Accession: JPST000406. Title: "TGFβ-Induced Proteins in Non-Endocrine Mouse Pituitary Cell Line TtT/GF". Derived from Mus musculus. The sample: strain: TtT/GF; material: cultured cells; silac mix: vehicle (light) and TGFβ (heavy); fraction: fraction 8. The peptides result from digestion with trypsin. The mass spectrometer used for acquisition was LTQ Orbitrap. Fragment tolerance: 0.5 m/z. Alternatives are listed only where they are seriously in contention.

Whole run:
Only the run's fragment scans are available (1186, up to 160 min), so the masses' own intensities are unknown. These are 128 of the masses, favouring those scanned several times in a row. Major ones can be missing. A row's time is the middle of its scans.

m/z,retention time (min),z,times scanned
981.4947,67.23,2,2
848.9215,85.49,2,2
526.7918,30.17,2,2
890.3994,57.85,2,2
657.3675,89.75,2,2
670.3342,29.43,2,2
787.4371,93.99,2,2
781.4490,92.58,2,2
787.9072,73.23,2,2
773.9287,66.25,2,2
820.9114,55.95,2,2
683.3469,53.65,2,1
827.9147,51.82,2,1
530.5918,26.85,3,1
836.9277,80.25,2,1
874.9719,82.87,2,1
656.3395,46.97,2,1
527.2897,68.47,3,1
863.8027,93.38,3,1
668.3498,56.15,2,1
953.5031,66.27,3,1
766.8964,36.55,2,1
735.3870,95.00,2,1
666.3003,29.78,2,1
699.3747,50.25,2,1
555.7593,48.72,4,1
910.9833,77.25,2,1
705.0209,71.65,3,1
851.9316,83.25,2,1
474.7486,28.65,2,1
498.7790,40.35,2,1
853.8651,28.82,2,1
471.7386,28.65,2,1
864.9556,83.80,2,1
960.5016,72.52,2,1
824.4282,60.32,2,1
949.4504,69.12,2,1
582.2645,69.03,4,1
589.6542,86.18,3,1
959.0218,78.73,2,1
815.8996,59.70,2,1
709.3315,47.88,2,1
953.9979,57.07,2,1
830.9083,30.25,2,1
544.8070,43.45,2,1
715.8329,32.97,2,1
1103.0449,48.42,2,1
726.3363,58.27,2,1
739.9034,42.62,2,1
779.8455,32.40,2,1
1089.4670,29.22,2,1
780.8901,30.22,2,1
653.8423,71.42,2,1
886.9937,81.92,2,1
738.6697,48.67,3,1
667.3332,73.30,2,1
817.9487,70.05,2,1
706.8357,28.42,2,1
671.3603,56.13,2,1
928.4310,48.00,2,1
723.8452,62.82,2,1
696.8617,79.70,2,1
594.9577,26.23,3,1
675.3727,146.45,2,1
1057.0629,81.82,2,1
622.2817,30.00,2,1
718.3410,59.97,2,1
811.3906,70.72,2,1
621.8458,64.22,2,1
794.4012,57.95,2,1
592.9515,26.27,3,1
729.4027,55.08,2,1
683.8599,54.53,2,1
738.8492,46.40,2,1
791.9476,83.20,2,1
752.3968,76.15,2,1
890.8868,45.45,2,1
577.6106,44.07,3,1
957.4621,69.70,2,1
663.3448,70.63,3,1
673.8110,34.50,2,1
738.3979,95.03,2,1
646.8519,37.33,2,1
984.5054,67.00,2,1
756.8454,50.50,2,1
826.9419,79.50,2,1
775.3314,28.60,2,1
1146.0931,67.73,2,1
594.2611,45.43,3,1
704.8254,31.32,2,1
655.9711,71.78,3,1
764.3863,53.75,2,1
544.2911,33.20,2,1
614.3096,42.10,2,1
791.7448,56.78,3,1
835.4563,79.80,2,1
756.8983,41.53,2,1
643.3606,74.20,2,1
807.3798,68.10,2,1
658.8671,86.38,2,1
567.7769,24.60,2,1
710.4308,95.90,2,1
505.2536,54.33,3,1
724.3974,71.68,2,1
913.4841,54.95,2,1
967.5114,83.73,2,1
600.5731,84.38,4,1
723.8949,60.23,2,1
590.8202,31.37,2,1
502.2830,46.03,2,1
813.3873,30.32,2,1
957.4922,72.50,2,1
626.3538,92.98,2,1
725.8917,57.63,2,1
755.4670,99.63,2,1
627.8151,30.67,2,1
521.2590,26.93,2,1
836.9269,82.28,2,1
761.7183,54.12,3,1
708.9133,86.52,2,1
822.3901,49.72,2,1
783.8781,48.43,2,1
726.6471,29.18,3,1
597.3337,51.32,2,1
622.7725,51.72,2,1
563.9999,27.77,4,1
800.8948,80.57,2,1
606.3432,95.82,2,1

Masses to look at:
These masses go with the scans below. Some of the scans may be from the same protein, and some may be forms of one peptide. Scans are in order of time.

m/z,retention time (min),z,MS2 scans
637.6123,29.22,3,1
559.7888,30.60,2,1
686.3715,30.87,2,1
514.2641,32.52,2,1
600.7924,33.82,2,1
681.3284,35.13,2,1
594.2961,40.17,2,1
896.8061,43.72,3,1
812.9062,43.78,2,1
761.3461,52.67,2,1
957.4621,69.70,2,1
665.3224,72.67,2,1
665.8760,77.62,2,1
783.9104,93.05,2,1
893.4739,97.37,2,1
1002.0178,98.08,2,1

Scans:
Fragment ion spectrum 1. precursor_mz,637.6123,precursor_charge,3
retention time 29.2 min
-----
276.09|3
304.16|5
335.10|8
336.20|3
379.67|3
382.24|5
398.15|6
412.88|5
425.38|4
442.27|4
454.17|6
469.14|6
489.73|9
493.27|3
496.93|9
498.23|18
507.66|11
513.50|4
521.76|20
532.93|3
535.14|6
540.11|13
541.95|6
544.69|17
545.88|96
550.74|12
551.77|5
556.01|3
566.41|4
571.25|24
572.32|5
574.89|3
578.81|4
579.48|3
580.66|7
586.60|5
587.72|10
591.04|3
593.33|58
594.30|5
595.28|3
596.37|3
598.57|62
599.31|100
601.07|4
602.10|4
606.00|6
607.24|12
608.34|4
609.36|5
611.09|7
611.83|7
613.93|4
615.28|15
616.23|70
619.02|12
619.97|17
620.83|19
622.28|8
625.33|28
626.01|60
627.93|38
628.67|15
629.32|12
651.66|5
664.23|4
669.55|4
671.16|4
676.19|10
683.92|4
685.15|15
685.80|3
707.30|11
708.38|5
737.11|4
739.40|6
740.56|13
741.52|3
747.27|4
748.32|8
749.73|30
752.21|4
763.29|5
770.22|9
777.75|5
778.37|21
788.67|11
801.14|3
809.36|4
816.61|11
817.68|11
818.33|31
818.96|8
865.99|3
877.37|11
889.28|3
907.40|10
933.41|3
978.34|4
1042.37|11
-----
Candidate sequences:
  DC[+57.0215]HEEVYAGSHQYPGR[+6.0201]: 99%
Peak identities:
- b2+, 276.09
- y3+, 335.10
- y9++, 489.73
- y4+, 498.23
- y14+++, 545.88
- y10++, 571.25
- y15+++, 599.31
- y11++, 620.83
- y5+, 626.01
- b5+, 671.16
- b12++, 707.30
- y13++, 749.73
- b6+, 770.22
- b13++, 788.67
- y14++, 818.33
- y8+, 907.40
- b7+, 933.41

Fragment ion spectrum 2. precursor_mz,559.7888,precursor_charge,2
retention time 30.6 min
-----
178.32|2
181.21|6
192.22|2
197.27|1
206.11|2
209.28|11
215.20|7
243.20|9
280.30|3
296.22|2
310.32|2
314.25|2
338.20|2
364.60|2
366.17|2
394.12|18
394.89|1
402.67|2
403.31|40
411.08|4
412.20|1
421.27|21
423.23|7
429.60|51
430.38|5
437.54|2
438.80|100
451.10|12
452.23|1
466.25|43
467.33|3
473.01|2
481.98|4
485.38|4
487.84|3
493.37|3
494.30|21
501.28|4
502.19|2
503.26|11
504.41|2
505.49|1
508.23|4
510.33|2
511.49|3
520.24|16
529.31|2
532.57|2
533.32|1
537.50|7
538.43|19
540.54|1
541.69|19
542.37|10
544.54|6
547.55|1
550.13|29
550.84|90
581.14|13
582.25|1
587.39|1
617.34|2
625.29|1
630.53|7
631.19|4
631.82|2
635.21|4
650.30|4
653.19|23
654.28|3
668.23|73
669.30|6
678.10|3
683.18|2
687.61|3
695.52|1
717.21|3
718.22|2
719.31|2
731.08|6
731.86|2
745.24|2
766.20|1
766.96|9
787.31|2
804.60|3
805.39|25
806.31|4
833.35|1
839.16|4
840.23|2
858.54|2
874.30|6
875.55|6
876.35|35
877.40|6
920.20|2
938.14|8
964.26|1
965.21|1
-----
Candidate sequences:
  LEAHSDWVR[+6.0201]: 99%
Peak identities:
- y1+, 181.21
- b2+, 243.20
- y2+, 280.30
- b3-H2O+, 296.22
- y6-H2O++, 394.12
- y6++, 403.31
- y7++, 438.80
- b4+, 451.10
- b4+ isotope, 452.23
- y3+, 466.25
- y3+ isotope, 467.33
- y8-H2O++, 494.30
- y8++, 503.26
- b5-H2O+, 520.24
- parent-H2O++, 550.84
- y4+, 581.14
- y4+ isotope, 582.25
- b6-H2O+, 635.21
- y5-H2O+, 650.30
- b6+, 653.19
- b6+ isotope, 654.28
- y5+, 668.23
- y5+ isotope, 669.30
- y6+, 805.39
- y6+ isotope, 806.31
- b7+, 839.16
- b7+ isotope, 840.23
- y7+, 876.35
- y7+ isotope, 877.40

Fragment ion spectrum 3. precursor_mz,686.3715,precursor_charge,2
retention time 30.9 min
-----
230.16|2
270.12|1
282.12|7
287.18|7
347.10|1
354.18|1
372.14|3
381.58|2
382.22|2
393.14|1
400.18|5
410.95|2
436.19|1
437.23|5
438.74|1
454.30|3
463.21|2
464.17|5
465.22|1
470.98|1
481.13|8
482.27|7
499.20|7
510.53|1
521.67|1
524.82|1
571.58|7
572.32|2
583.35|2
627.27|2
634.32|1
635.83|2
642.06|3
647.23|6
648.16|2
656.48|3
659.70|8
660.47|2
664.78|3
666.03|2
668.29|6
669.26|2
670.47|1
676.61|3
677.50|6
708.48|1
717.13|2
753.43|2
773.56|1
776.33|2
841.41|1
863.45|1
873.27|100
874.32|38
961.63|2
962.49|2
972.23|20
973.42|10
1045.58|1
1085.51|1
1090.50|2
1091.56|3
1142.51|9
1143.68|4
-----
Candidate sequences:
  TQGLVPEHVETR[+6.0201]: 99%
Peak identities:
- y2+, 282.12
- b3+, 287.18
- a4+, 372.14
- b4-H2O+, 382.22
- b4+, 400.18
- y7++, 437.23
- b5-H2O+ or b9++, 481.13
- b5+, 499.20
- y5+, 647.23
- y5+ isotope, 648.16
- y7+, 873.27
- y7+ isotope, 874.32
- y8+, 972.23
- y8+ isotope, 973.42
- b10+, 1090.50
- y10+, 1142.51
- y10+ isotope, 1143.68

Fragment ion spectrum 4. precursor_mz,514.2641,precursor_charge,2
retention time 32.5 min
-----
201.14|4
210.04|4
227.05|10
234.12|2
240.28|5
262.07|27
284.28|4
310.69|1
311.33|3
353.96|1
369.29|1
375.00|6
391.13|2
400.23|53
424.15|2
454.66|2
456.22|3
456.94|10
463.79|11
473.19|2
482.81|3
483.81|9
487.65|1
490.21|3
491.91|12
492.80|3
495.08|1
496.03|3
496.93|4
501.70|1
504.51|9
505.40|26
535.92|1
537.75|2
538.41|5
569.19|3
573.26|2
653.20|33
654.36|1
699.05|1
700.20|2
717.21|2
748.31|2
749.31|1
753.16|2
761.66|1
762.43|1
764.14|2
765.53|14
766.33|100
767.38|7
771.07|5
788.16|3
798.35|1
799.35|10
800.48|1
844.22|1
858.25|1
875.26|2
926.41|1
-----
Candidate sequences:
  TC[+57.0215]LDNLASK[+6.0201]: 99%
Peak identities:
- y2+, 240.28
- b2+, 262.07
- y3+, 311.33
- y8++, 463.79
- b4+, 490.21
- parent-H2O++, 505.40
- y5+, 538.41
- y6+, 653.20
- y6+ isotope, 654.36
- y7-H2O+, 748.31
- y7+, 766.33
- y7+ isotope, 767.38
- b7+, 788.16
- b8+, 875.26

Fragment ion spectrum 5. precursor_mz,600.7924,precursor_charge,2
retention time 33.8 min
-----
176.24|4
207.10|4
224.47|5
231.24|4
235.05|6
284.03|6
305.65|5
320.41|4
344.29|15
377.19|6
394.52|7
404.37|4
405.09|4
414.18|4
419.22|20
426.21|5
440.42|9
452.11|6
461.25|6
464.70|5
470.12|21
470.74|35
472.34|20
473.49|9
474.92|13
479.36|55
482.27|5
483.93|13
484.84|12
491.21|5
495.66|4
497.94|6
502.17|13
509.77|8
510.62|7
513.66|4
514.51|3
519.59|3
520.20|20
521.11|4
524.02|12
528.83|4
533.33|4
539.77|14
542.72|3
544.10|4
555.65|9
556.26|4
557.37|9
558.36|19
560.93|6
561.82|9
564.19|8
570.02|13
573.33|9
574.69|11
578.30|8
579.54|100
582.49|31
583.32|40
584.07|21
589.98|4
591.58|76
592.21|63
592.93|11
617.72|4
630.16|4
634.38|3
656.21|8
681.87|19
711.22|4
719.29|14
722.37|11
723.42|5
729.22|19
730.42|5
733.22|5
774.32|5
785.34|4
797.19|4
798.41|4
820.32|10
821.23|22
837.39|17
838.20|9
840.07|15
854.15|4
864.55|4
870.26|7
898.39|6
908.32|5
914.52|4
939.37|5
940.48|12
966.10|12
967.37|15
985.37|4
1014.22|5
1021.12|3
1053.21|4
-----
Candidate sequences:
  SFEDIHQYR[+6.0201]: 99%
Peak identities:
- a2+, 207.10
- b2+, 235.05
- y2+, 344.29
- y6++, 419.22
- b4-H2O+, 461.25
- y3+, 472.34
- b4+, 479.36
- y7++, 483.93
- y8++, 557.37
- parent-H2O++, 591.58
- y5+, 722.37
- y5+ isotope, 723.42
- b6+, 729.22
- b6+ isotope, 730.42
- y6-NH3+, 820.32
- y6+, 837.39
- y6+ isotope, 838.20

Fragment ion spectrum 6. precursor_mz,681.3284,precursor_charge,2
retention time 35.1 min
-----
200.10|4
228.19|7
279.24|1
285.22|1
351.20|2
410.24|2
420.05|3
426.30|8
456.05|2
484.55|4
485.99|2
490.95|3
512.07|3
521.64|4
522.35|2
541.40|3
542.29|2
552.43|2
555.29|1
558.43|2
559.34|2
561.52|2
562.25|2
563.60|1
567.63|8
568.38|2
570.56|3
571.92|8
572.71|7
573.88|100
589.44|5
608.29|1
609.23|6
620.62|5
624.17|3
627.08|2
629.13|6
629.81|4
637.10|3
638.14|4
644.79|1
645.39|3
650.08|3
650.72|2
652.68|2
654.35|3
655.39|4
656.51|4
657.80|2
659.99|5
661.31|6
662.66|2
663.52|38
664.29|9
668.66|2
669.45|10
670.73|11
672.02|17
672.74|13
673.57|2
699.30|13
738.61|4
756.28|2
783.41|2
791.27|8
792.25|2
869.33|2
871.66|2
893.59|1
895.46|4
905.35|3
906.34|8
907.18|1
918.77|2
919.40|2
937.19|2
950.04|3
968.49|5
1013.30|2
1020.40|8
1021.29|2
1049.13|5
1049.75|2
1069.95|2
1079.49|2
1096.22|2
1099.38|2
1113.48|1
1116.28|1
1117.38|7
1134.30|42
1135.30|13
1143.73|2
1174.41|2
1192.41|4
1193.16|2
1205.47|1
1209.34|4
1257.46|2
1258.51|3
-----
Candidate sequences:
  NINNDTTYC[+57.0215]IK[+6.0201]: 99%
Peak identities:
- a2+, 200.10
- b2+, 228.19
- y3+, 426.30
- b4+, 456.05
- y4+, 589.44
- b6-H2O+, 654.35
- y6+, 791.27
- y6+ isotope, 792.25
- y7+, 906.34
- y7+ isotope, 907.18
- y8+, 1020.40
- y8+ isotope, 1021.29
- b9-NH3+, 1079.49
- y9-NH3+, 1117.38
- y9+, 1134.30
- y9+ isotope, 1135.30
- b10-NH3+, 1192.41
- b10+, 1209.34

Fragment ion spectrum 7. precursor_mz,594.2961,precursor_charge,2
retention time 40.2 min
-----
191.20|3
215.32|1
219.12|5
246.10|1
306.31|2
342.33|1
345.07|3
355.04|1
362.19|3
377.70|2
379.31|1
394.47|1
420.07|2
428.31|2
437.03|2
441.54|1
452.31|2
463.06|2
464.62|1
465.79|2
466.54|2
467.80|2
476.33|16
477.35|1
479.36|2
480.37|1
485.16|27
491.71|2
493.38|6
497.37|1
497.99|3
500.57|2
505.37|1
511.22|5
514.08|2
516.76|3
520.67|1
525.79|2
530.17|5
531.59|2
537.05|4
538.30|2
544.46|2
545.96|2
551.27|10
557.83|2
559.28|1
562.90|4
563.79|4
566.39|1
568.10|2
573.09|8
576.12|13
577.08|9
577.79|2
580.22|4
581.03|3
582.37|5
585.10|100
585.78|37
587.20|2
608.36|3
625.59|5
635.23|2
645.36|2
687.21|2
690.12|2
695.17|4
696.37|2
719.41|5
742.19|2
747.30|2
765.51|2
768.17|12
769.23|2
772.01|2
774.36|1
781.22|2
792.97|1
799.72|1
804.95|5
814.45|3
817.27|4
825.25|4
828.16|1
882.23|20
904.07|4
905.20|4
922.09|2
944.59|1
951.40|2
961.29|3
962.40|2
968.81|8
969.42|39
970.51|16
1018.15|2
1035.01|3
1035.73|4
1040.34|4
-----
Candidate sequences:
  FASGGC[+57.0215]DNLIK[+6.0201]: 99%
Peak identities:
- a2+, 191.20
- b2+, 219.12
- b4-H2O+, 345.07
- y3-NH3+, 362.19
- y4-NH3+ or y9-H2O++, 476.33
- y9++, 485.16
- y4+, 493.38
- b6+, 580.22
- parent-H2O++, 585.10
- y5+, 608.36
- b7+, 695.17
- y6+, 768.17
- y6+ isotope, 769.23
- y7+, 825.25
- y8+, 882.23
- y9-H2O+, 951.40
- y9+, 969.42
- y9+ isotope, 970.51
- y10+, 1040.34

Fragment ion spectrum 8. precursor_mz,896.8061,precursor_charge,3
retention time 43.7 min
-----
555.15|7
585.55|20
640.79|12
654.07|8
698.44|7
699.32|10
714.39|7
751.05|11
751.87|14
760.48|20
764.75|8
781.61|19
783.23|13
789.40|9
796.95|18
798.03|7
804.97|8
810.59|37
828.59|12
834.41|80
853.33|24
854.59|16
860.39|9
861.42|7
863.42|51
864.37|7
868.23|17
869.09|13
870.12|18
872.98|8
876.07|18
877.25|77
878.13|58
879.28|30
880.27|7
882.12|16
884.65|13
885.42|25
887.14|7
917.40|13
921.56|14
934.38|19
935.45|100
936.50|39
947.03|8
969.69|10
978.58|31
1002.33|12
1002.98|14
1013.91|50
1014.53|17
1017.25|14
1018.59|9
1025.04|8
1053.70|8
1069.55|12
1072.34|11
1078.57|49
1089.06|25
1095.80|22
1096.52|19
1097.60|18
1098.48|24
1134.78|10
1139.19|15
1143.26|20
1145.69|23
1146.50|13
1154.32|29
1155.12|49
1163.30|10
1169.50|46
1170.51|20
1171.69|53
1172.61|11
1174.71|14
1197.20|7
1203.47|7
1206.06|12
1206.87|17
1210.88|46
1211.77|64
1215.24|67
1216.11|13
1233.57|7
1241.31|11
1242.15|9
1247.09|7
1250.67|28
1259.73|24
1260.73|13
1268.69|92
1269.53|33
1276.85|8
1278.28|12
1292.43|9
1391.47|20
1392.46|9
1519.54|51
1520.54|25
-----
Candidate sequences:
  TSASGEEANSR[+6.0201]PVVQPHPSGSLIIDK[+6.0201]: 99%
Peak identities:
- b15++, 760.48
- y15++, 796.95
- y23+++, 810.59
- y24+++, 834.41
- y25+++, 863.42
- b17++, 877.25
- y17++, 921.56
- b10+, 934.38
- y9+, 935.45
- y9+ isotope, 936.50
- b19++ or y18-H2O++, 969.69
- y18++, 978.58
- y19++, 1013.91
- y10+, 1072.34
- y20++, 1078.57
- b11+, 1096.52
- y21++, 1143.26
- y11+, 1169.50
- y11+ isotope, 1170.51
- y22++, 1171.69
- b24++, 1210.88
- y23++, 1215.24
- y24++, 1250.67
- b25++, 1268.69
- b13+, 1292.43
- b14+, 1391.47
- b14+ isotope, 1392.46
- b15+, 1519.54
- b15+ isotope, 1520.54

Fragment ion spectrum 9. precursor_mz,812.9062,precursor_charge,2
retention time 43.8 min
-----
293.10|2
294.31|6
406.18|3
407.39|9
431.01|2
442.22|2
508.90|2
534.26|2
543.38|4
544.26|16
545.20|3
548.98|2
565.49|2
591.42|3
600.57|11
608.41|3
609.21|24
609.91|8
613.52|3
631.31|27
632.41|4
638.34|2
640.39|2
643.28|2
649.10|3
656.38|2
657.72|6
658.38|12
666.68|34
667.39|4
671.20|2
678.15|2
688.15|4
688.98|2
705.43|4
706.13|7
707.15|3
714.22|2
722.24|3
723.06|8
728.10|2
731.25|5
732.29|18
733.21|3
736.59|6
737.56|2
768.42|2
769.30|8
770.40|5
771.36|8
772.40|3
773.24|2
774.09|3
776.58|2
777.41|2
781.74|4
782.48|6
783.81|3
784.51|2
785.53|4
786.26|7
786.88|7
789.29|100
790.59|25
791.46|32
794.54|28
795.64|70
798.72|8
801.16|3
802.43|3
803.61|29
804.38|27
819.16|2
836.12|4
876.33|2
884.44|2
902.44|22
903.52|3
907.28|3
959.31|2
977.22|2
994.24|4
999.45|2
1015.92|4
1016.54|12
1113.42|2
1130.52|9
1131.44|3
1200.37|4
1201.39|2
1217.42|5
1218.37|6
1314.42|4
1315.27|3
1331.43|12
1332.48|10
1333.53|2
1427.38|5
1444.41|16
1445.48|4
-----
Candidate sequences:
  YEDSNNLGTSHLLR[+6.0201]: 99%
Peak identities:
- b2+, 293.10
- y2+, 294.31
- y3+, 407.39
- y4+, 544.26
- y4+ isotope, 545.20
- b5+ or y11++, 609.21
- y5+, 631.31
- y5+ isotope, 632.41
- y12++ or b12++, 666.68
- b6-NH3+, 706.13
- b6-NH3+ isotope, 707.15
- b6+, 723.06
- y6+, 732.29
- y6+ isotope, 733.21
- y7-H2O+, 771.36
- y7+, 789.29
- parent-H2O++, 803.61
- b7+, 836.12
- y8+, 902.44
- y8+ isotope, 903.52
- b9+, 994.24
- y9+, 1016.54
- y10+, 1130.52
- y10+ isotope, 1131.44
- b11-H2O+, 1200.37
- y11+, 1217.42
- b11+, 1218.37
- b12+, 1331.43
- b13+, 1444.41
- b13+ isotope, 1445.48

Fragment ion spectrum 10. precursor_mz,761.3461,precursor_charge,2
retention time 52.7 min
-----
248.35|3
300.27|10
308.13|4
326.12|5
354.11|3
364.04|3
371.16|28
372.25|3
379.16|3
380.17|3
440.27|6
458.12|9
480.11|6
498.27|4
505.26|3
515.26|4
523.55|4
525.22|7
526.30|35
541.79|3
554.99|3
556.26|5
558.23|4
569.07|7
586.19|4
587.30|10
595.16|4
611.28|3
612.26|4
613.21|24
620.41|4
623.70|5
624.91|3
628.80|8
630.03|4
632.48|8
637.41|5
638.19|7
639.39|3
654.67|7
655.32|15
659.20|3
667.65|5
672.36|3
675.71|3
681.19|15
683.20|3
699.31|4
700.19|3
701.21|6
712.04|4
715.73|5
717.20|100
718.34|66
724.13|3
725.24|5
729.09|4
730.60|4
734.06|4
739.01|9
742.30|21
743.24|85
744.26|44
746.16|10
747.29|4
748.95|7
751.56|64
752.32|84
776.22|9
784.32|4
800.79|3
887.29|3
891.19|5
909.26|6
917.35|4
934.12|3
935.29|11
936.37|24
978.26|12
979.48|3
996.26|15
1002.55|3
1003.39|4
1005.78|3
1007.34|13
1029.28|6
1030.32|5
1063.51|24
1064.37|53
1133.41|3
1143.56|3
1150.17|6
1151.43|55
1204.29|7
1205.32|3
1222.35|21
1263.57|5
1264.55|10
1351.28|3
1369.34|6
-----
Candidate sequences:
  C[+57.0215]PLSGAC[+57.0215]YSPEFK[+6.0201]: 99%
Peak identities:
- y2+, 300.27
- b3+, 371.16
- b3+ isotope, 372.25
- b4+, 458.12
- b5+, 515.26
- y4+, 526.30
- b6+, 586.19
- y5+, 613.21
- y12++, 681.19
- b7+, 746.16
- b7+ isotope, 747.29
- parent-H2O++, 752.32
- y6+, 776.22
- b8-H2O+, 891.19
- b8+, 909.26
- y7+, 936.37
- b9-H2O+, 978.26
- b9+, 996.26
- y8+, 1007.34
- y9+, 1064.37
- y10-H2O+, 1133.41
- y10+, 1151.43
- b11-H2O+, 1204.29
- b11-H2O+ isotope, 1205.32
- b11+, 1222.35
- y11+, 1264.55

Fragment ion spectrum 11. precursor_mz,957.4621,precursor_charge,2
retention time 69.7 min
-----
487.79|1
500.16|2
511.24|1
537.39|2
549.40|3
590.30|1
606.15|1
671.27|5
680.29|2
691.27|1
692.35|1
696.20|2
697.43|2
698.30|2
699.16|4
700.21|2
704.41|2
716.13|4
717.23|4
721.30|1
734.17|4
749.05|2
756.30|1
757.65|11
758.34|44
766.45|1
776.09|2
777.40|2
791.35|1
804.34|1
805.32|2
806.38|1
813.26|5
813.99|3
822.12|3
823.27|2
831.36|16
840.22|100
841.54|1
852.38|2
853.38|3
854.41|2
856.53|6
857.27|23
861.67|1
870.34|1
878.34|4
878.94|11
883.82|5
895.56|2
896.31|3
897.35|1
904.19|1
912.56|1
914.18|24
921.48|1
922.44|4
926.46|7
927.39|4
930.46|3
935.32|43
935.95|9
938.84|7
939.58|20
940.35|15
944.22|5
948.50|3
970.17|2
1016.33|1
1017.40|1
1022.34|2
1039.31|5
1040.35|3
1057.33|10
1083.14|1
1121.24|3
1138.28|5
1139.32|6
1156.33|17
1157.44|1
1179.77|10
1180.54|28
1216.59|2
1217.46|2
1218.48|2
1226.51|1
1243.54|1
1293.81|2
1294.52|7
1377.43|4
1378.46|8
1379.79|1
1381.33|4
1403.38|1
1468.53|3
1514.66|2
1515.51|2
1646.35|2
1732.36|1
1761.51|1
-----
Candidate sequences:
  FSPNSSNPIIVSC[+57.0215]GWDK[+6.0201]: 99%
Peak identities:
- y5+, 671.27
- b7-H2O+, 716.13
- b7+, 734.17
- y6+, 758.34
- b8-H2O+, 813.26
- b8+, 831.36
- y15++ or y7-NH3+, 840.22
- y7+, 857.27
- y16++, 883.82
- b9-H2O+, 926.46
- b9+, 944.22
- parent-H2O++, 948.50
- b10-H2O+, 1039.31
- b10+, 1057.33
- b11-NH3+, 1139.32
- b11+, 1156.33
- b11+ isotope, 1157.44
- y10+, 1180.54
- y11+, 1294.52
- y13+, 1468.53

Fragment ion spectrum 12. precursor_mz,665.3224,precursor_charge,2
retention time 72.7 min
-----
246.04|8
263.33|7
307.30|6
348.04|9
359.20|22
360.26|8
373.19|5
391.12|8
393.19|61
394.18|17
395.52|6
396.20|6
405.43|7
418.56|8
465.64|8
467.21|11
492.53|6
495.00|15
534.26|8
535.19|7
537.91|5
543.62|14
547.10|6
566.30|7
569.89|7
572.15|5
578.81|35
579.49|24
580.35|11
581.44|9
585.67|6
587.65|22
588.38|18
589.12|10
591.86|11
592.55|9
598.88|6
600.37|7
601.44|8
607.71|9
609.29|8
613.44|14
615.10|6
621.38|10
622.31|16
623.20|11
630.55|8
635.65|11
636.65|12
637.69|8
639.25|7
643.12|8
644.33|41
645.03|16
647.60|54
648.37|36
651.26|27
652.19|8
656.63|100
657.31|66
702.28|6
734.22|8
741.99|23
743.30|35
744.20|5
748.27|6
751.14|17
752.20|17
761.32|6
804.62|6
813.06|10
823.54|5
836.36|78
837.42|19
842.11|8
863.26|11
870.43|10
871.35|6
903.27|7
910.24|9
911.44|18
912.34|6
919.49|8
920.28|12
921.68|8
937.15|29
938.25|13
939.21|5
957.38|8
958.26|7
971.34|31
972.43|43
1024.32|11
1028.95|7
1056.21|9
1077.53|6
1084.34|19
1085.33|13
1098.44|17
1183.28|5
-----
Candidate sequences:
  NMITQYWPDR[+6.0201]: 99%
Peak identities:
- b2+, 246.04
- b3+, 359.20
- b3+ isotope, 360.26
- y3+, 393.19
- y3+ isotope, 394.18
- parent-H2O++, 656.63
- b6-NH3+, 734.22
- b6+, 751.14
- y6+, 870.43
- y6+ isotope, 871.35
- b7-NH3+, 920.28
- b7+, 937.15
- b7+ isotope, 938.25
- y7+, 971.34
- y8+, 1084.34
- y8+ isotope, 1085.33

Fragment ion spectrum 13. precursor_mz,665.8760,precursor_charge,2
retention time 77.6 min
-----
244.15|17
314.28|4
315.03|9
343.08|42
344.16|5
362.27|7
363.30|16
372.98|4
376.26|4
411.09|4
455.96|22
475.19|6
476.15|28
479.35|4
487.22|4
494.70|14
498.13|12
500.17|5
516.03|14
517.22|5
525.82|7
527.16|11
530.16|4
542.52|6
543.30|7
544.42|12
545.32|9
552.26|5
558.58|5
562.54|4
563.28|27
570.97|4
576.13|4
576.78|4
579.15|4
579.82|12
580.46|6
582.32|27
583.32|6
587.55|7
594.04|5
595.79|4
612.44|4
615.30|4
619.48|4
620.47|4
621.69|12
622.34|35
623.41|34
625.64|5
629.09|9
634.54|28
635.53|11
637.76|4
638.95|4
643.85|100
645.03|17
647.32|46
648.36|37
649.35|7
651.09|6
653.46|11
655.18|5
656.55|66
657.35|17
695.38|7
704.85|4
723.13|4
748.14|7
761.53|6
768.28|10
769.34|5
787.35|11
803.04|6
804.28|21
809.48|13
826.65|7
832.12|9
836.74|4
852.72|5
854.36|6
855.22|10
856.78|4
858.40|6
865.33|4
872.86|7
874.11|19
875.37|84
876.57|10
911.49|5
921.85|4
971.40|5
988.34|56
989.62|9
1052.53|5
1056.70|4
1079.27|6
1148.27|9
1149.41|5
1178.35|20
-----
Candidate sequences:
  QPHLSLQQFVK[+6.0201]: 40%
  none of these: 60%
Peak identities:
- b3+, 363.30
- b4+, 476.15
- y4+, 527.16
- b5+, 563.28
- y5+, 655.18
- parent-H2O++, 656.55
- y6+, 768.28
- y6+ isotope, 769.34
- b7-NH3+, 787.35
- b7+, 804.28
- y7+, 855.22
- b10+, 1178.35

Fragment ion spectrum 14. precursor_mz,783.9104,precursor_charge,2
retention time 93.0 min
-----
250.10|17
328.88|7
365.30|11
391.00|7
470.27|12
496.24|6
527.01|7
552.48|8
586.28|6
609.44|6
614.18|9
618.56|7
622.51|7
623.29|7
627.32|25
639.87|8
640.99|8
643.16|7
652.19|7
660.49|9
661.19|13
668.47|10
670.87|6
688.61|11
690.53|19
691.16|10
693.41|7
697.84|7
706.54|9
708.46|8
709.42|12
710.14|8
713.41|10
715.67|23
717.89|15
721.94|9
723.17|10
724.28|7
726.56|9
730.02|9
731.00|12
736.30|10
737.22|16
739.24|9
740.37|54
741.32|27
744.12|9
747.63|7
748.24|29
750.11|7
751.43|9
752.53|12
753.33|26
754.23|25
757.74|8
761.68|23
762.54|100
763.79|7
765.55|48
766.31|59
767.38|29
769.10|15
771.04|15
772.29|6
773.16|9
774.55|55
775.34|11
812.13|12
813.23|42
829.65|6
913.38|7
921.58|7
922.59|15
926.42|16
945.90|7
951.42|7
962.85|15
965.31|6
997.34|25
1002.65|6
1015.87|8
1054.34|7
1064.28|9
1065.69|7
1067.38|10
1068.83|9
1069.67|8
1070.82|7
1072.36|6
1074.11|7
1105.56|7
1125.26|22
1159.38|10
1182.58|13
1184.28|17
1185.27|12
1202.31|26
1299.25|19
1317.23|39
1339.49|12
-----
Candidate sequences:
  INTLQAIWMMDPK[+6.0201]: 99%
Peak identities:
- y2+, 250.10
- b3+, 328.88
- y3+, 365.30
- y4+, 496.24
- b6-H2O+, 623.29
- y5+, 627.32
- b7-H2O+, 736.30
- b7-NH3+, 737.22
- parent-H2O++, 774.55
- y6+, 813.23
- y7+, 926.42
- y8+, 997.34
- b9-NH3+, 1054.34
- y9+, 1125.26
- b10+, 1202.31
- b11+, 1317.23
- y11+, 1339.49

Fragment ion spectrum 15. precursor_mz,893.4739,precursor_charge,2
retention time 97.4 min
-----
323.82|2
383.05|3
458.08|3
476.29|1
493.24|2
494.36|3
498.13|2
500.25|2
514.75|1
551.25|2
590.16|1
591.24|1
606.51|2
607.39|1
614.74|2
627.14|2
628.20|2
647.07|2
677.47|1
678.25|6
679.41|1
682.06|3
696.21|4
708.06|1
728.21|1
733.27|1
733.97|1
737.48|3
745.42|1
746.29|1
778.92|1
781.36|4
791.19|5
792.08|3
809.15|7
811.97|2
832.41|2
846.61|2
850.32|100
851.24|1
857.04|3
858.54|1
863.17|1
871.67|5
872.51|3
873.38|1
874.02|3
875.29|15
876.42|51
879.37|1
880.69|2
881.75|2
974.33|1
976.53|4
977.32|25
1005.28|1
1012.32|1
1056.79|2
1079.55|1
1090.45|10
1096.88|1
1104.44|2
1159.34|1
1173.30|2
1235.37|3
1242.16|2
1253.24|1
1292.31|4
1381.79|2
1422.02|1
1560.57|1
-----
Candidate sequences:
  EFQQYLPVVMGPLMK[+6.0201]: 99%
Peak identities:
- b5-H2O+, 678.25
- b5-H2O+ isotope, 679.41
- y6+, 682.06
- b5+, 696.21
- b6-H2O+, 791.19
- b6+, 809.15
- y9+, 977.32
- y10+, 1090.45
- b10+, 1235.37
- b11+, 1292.31

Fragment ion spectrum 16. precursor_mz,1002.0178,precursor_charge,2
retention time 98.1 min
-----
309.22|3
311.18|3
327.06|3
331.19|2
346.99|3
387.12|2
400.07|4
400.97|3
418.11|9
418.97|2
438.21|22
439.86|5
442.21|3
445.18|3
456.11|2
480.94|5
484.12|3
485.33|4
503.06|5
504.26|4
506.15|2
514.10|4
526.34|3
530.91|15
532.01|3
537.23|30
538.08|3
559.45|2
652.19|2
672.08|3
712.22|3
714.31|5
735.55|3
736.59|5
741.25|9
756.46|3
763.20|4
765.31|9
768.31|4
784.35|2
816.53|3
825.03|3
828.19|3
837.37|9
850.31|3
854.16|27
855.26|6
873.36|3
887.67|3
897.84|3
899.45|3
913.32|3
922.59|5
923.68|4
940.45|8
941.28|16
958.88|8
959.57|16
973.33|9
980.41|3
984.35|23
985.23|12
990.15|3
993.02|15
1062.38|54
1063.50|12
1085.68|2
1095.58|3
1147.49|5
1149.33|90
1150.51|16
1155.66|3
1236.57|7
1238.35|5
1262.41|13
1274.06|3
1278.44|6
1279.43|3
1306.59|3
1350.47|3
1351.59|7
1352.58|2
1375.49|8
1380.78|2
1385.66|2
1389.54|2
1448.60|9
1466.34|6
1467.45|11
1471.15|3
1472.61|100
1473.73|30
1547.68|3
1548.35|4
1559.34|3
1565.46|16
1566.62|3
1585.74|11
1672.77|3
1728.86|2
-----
Candidate sequences:
  C[+57.0215]PC[+57.0215]LPLLSPSLLDVPC[+57.0215]R[+6.0201]: 99%
Peak identities:
- b3-H2O+, 400.07
- b3+, 418.11
- b3+ isotope, 418.97
- y3+, 438.21
- a4+, 503.06
- b4+, 530.91
- b4+ isotope, 532.01
- y4+, 537.23
- y4+ isotope, 538.08
- y5+, 652.19
- b6+, 741.25
- y6+, 765.31
- b7+, 854.16
- b7+ isotope, 855.26
- b8+, 941.28
- parent-H2O++, 993.02
- y9+, 1062.38
- y9+ isotope, 1063.50
- y10+, 1149.33
- y10+ isotope, 1150.51
- b11+, 1238.35
- y11+, 1262.41
- b12+, 1351.59
- b12+ isotope, 1352.58
- y12+, 1375.49
- b13-H2O+, 1448.60
- y13+, 1472.61
- y13+ isotope, 1473.73
- b14-H2O+, 1547.68
- b14+, 1565.46
- b14+ isotope, 1566.62
- y14+, 1585.74

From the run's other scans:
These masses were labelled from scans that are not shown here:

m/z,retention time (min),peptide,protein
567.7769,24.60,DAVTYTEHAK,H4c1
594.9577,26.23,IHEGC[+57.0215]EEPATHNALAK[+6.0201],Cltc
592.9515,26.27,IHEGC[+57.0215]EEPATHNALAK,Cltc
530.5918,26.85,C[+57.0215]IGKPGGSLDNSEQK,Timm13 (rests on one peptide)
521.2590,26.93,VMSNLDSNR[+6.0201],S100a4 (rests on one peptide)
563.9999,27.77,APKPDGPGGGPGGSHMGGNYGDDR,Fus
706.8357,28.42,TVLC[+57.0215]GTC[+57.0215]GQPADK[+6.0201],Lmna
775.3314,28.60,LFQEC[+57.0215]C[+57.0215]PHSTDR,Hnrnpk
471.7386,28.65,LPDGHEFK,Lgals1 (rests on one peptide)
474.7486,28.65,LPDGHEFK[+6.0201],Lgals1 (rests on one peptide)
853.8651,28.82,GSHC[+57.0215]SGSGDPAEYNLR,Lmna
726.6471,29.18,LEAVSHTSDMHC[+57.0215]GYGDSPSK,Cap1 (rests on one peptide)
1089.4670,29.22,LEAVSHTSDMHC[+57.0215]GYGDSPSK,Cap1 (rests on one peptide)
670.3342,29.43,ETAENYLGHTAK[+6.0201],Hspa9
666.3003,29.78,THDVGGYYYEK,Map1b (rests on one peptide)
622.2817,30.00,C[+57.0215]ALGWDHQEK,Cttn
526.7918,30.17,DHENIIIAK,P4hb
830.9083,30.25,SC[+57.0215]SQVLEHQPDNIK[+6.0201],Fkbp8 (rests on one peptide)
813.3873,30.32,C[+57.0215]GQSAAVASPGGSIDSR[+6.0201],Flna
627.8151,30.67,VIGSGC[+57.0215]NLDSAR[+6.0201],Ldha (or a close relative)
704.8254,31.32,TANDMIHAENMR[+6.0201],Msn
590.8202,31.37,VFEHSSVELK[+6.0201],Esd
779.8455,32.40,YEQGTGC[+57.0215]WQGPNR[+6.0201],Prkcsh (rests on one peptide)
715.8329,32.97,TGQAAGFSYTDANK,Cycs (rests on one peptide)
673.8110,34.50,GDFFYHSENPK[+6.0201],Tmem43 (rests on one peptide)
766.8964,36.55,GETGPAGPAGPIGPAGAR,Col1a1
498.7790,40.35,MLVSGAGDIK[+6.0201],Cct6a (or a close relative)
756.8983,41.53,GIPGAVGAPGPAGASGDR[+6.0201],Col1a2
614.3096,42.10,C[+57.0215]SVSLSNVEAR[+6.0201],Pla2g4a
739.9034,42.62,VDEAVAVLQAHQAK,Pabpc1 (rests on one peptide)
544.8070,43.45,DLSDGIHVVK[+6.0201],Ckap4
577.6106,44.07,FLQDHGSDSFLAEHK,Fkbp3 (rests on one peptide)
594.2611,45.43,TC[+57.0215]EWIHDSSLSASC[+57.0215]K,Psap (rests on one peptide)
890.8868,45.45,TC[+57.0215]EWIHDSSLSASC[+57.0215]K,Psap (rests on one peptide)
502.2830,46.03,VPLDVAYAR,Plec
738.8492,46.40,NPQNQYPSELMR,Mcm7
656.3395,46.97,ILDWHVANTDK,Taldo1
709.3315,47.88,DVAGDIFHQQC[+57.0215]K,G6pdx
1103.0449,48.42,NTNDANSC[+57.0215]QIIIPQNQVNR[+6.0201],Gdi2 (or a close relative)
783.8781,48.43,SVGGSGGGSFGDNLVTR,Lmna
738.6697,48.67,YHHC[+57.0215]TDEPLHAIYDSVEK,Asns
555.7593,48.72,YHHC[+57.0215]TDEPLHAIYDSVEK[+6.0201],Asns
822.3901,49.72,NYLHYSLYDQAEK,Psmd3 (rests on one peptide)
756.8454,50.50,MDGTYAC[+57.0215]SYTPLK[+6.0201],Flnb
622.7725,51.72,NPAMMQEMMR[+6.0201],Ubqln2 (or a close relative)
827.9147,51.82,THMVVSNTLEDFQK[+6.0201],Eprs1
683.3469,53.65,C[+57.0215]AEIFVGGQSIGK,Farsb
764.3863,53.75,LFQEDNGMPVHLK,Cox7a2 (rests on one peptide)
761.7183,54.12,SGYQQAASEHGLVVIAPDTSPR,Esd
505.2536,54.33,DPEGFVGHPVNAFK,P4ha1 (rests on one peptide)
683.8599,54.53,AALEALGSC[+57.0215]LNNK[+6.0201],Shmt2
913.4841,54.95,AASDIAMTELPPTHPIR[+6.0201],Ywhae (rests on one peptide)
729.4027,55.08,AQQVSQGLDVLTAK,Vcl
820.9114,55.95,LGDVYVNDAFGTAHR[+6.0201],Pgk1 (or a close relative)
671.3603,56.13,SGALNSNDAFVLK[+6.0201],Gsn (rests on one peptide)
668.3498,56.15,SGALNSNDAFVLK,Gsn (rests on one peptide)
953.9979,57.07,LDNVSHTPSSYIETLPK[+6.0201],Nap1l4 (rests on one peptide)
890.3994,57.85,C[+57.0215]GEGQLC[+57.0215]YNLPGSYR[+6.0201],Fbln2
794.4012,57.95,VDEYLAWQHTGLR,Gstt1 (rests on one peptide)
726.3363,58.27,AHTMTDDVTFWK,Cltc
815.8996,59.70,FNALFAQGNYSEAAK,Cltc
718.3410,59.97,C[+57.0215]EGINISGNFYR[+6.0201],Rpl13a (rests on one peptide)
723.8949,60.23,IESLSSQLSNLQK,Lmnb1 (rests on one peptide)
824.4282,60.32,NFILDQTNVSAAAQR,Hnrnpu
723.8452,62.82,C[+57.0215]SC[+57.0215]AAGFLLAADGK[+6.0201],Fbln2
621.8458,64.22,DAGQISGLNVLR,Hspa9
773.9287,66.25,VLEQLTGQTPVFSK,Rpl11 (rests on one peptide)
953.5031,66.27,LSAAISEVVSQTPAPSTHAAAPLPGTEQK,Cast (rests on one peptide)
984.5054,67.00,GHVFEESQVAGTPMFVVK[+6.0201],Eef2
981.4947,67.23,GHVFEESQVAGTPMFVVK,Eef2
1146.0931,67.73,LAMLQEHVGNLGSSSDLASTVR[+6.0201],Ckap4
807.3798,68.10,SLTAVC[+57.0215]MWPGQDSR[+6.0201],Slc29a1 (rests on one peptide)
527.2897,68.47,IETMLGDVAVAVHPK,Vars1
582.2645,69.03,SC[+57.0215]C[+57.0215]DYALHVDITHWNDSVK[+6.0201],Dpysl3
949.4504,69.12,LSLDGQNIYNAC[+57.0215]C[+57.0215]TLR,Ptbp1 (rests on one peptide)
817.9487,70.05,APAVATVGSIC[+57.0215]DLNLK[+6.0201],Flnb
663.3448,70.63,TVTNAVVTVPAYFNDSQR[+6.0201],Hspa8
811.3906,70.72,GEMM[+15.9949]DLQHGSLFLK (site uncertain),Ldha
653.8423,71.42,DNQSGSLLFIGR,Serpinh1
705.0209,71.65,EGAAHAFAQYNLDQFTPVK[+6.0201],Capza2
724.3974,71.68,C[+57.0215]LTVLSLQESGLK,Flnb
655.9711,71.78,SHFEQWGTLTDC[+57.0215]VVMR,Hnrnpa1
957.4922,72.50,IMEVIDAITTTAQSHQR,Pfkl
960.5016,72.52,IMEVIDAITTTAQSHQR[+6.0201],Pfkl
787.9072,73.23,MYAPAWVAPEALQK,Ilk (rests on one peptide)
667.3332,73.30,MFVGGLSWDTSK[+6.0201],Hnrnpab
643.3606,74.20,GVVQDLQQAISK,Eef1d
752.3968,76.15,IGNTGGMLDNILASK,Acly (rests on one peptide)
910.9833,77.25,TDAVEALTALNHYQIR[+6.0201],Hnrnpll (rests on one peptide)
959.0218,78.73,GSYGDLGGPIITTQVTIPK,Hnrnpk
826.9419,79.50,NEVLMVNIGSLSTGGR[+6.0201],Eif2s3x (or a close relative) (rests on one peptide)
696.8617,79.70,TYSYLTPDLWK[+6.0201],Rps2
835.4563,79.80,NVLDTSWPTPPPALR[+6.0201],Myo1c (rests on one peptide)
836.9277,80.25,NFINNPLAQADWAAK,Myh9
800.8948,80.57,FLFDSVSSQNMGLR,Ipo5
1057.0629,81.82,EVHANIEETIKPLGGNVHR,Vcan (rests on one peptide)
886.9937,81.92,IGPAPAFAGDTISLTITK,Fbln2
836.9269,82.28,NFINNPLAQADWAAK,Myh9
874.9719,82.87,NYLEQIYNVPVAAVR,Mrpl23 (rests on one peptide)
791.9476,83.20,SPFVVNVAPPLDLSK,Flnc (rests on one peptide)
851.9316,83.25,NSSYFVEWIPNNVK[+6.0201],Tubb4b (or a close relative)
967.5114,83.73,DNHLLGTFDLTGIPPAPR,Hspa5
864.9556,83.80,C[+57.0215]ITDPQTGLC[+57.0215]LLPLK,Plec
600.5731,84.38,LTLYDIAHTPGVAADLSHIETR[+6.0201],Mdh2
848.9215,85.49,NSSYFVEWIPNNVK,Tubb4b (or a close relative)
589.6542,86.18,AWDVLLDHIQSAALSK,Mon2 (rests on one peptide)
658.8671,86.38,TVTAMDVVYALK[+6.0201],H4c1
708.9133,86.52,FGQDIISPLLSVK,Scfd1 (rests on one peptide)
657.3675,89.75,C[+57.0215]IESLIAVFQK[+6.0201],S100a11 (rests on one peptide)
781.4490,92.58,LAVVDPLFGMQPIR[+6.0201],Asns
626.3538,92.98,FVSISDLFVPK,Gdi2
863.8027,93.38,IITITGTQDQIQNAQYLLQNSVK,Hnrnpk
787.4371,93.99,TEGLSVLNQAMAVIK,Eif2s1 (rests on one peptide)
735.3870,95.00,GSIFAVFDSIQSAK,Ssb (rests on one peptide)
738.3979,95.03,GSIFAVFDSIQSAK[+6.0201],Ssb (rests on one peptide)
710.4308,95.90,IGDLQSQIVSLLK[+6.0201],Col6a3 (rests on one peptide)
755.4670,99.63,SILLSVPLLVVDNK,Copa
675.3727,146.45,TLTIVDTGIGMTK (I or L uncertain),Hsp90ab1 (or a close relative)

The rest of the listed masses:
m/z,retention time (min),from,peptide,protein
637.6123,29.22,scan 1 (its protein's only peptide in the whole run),DC[+57.0215]HEEVYAGSHQYPGR[+6.0201],Acbd3 (rests on one peptide)
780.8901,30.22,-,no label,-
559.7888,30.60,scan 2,LEAHSDWVR[+6.0201],Sec13
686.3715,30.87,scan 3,TQGLVPEHVETR[+6.0201],Myof (or a close relative)
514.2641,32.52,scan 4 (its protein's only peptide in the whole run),TC[+57.0215]LDNLASK[+6.0201],Iqgap1 (rests on one peptide)
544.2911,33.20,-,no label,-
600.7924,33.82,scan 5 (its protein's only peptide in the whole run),SFEDIHQYR[+6.0201],Hras (rests on one peptide)
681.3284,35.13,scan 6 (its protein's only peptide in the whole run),NINNDTTYC[+57.0215]IK[+6.0201],Lactb2 (rests on one peptide)
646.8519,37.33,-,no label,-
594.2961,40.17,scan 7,FASGGC[+57.0215]DNLIK[+6.0201],Sec13
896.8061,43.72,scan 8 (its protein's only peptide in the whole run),TSASGEEANSR[+6.0201]PVVQPHPSGSLIIDK[+6.0201],Pdlim1 (rests on one peptide)
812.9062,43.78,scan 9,YEDSNNLGTSHLLR[+6.0201],Uqcrc2
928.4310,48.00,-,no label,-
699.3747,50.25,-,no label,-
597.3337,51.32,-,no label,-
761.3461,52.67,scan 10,C[+57.0215]PLSGAC[+57.0215]YSPEFK[+6.0201],Copa
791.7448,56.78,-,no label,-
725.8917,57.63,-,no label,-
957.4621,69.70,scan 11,FSPNSSNPIIVSC[+57.0215]GWDK[+6.0201],Rack1
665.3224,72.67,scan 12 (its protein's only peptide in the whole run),NMITQYWPDR[+6.0201],Ipo7 (rests on one peptide)
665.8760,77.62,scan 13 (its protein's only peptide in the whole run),QPHLSLQQFVK[+6.0201] (only a guess),"Cyp2j9, if the peptide is right (rests on one peptide)"
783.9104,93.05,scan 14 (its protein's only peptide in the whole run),INTLQAIWMMDPK[+6.0201],Trap1 (rests on one peptide)
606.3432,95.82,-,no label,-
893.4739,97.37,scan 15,EFQQYLPVVMGPLMK[+6.0201],Ipo5
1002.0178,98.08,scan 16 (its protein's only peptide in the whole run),C[+57.0215]PC[+57.0215]LPLLSPSLLDVPC[+57.0215]R[+6.0201],Agl (rests on one peptide)

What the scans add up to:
- Scans 2 and 7: 2 peptides of Protein SEC13 homolog (Sec13, Q9D1M0). These scans cover residues 182-192 and 208-216 of its 322 residues.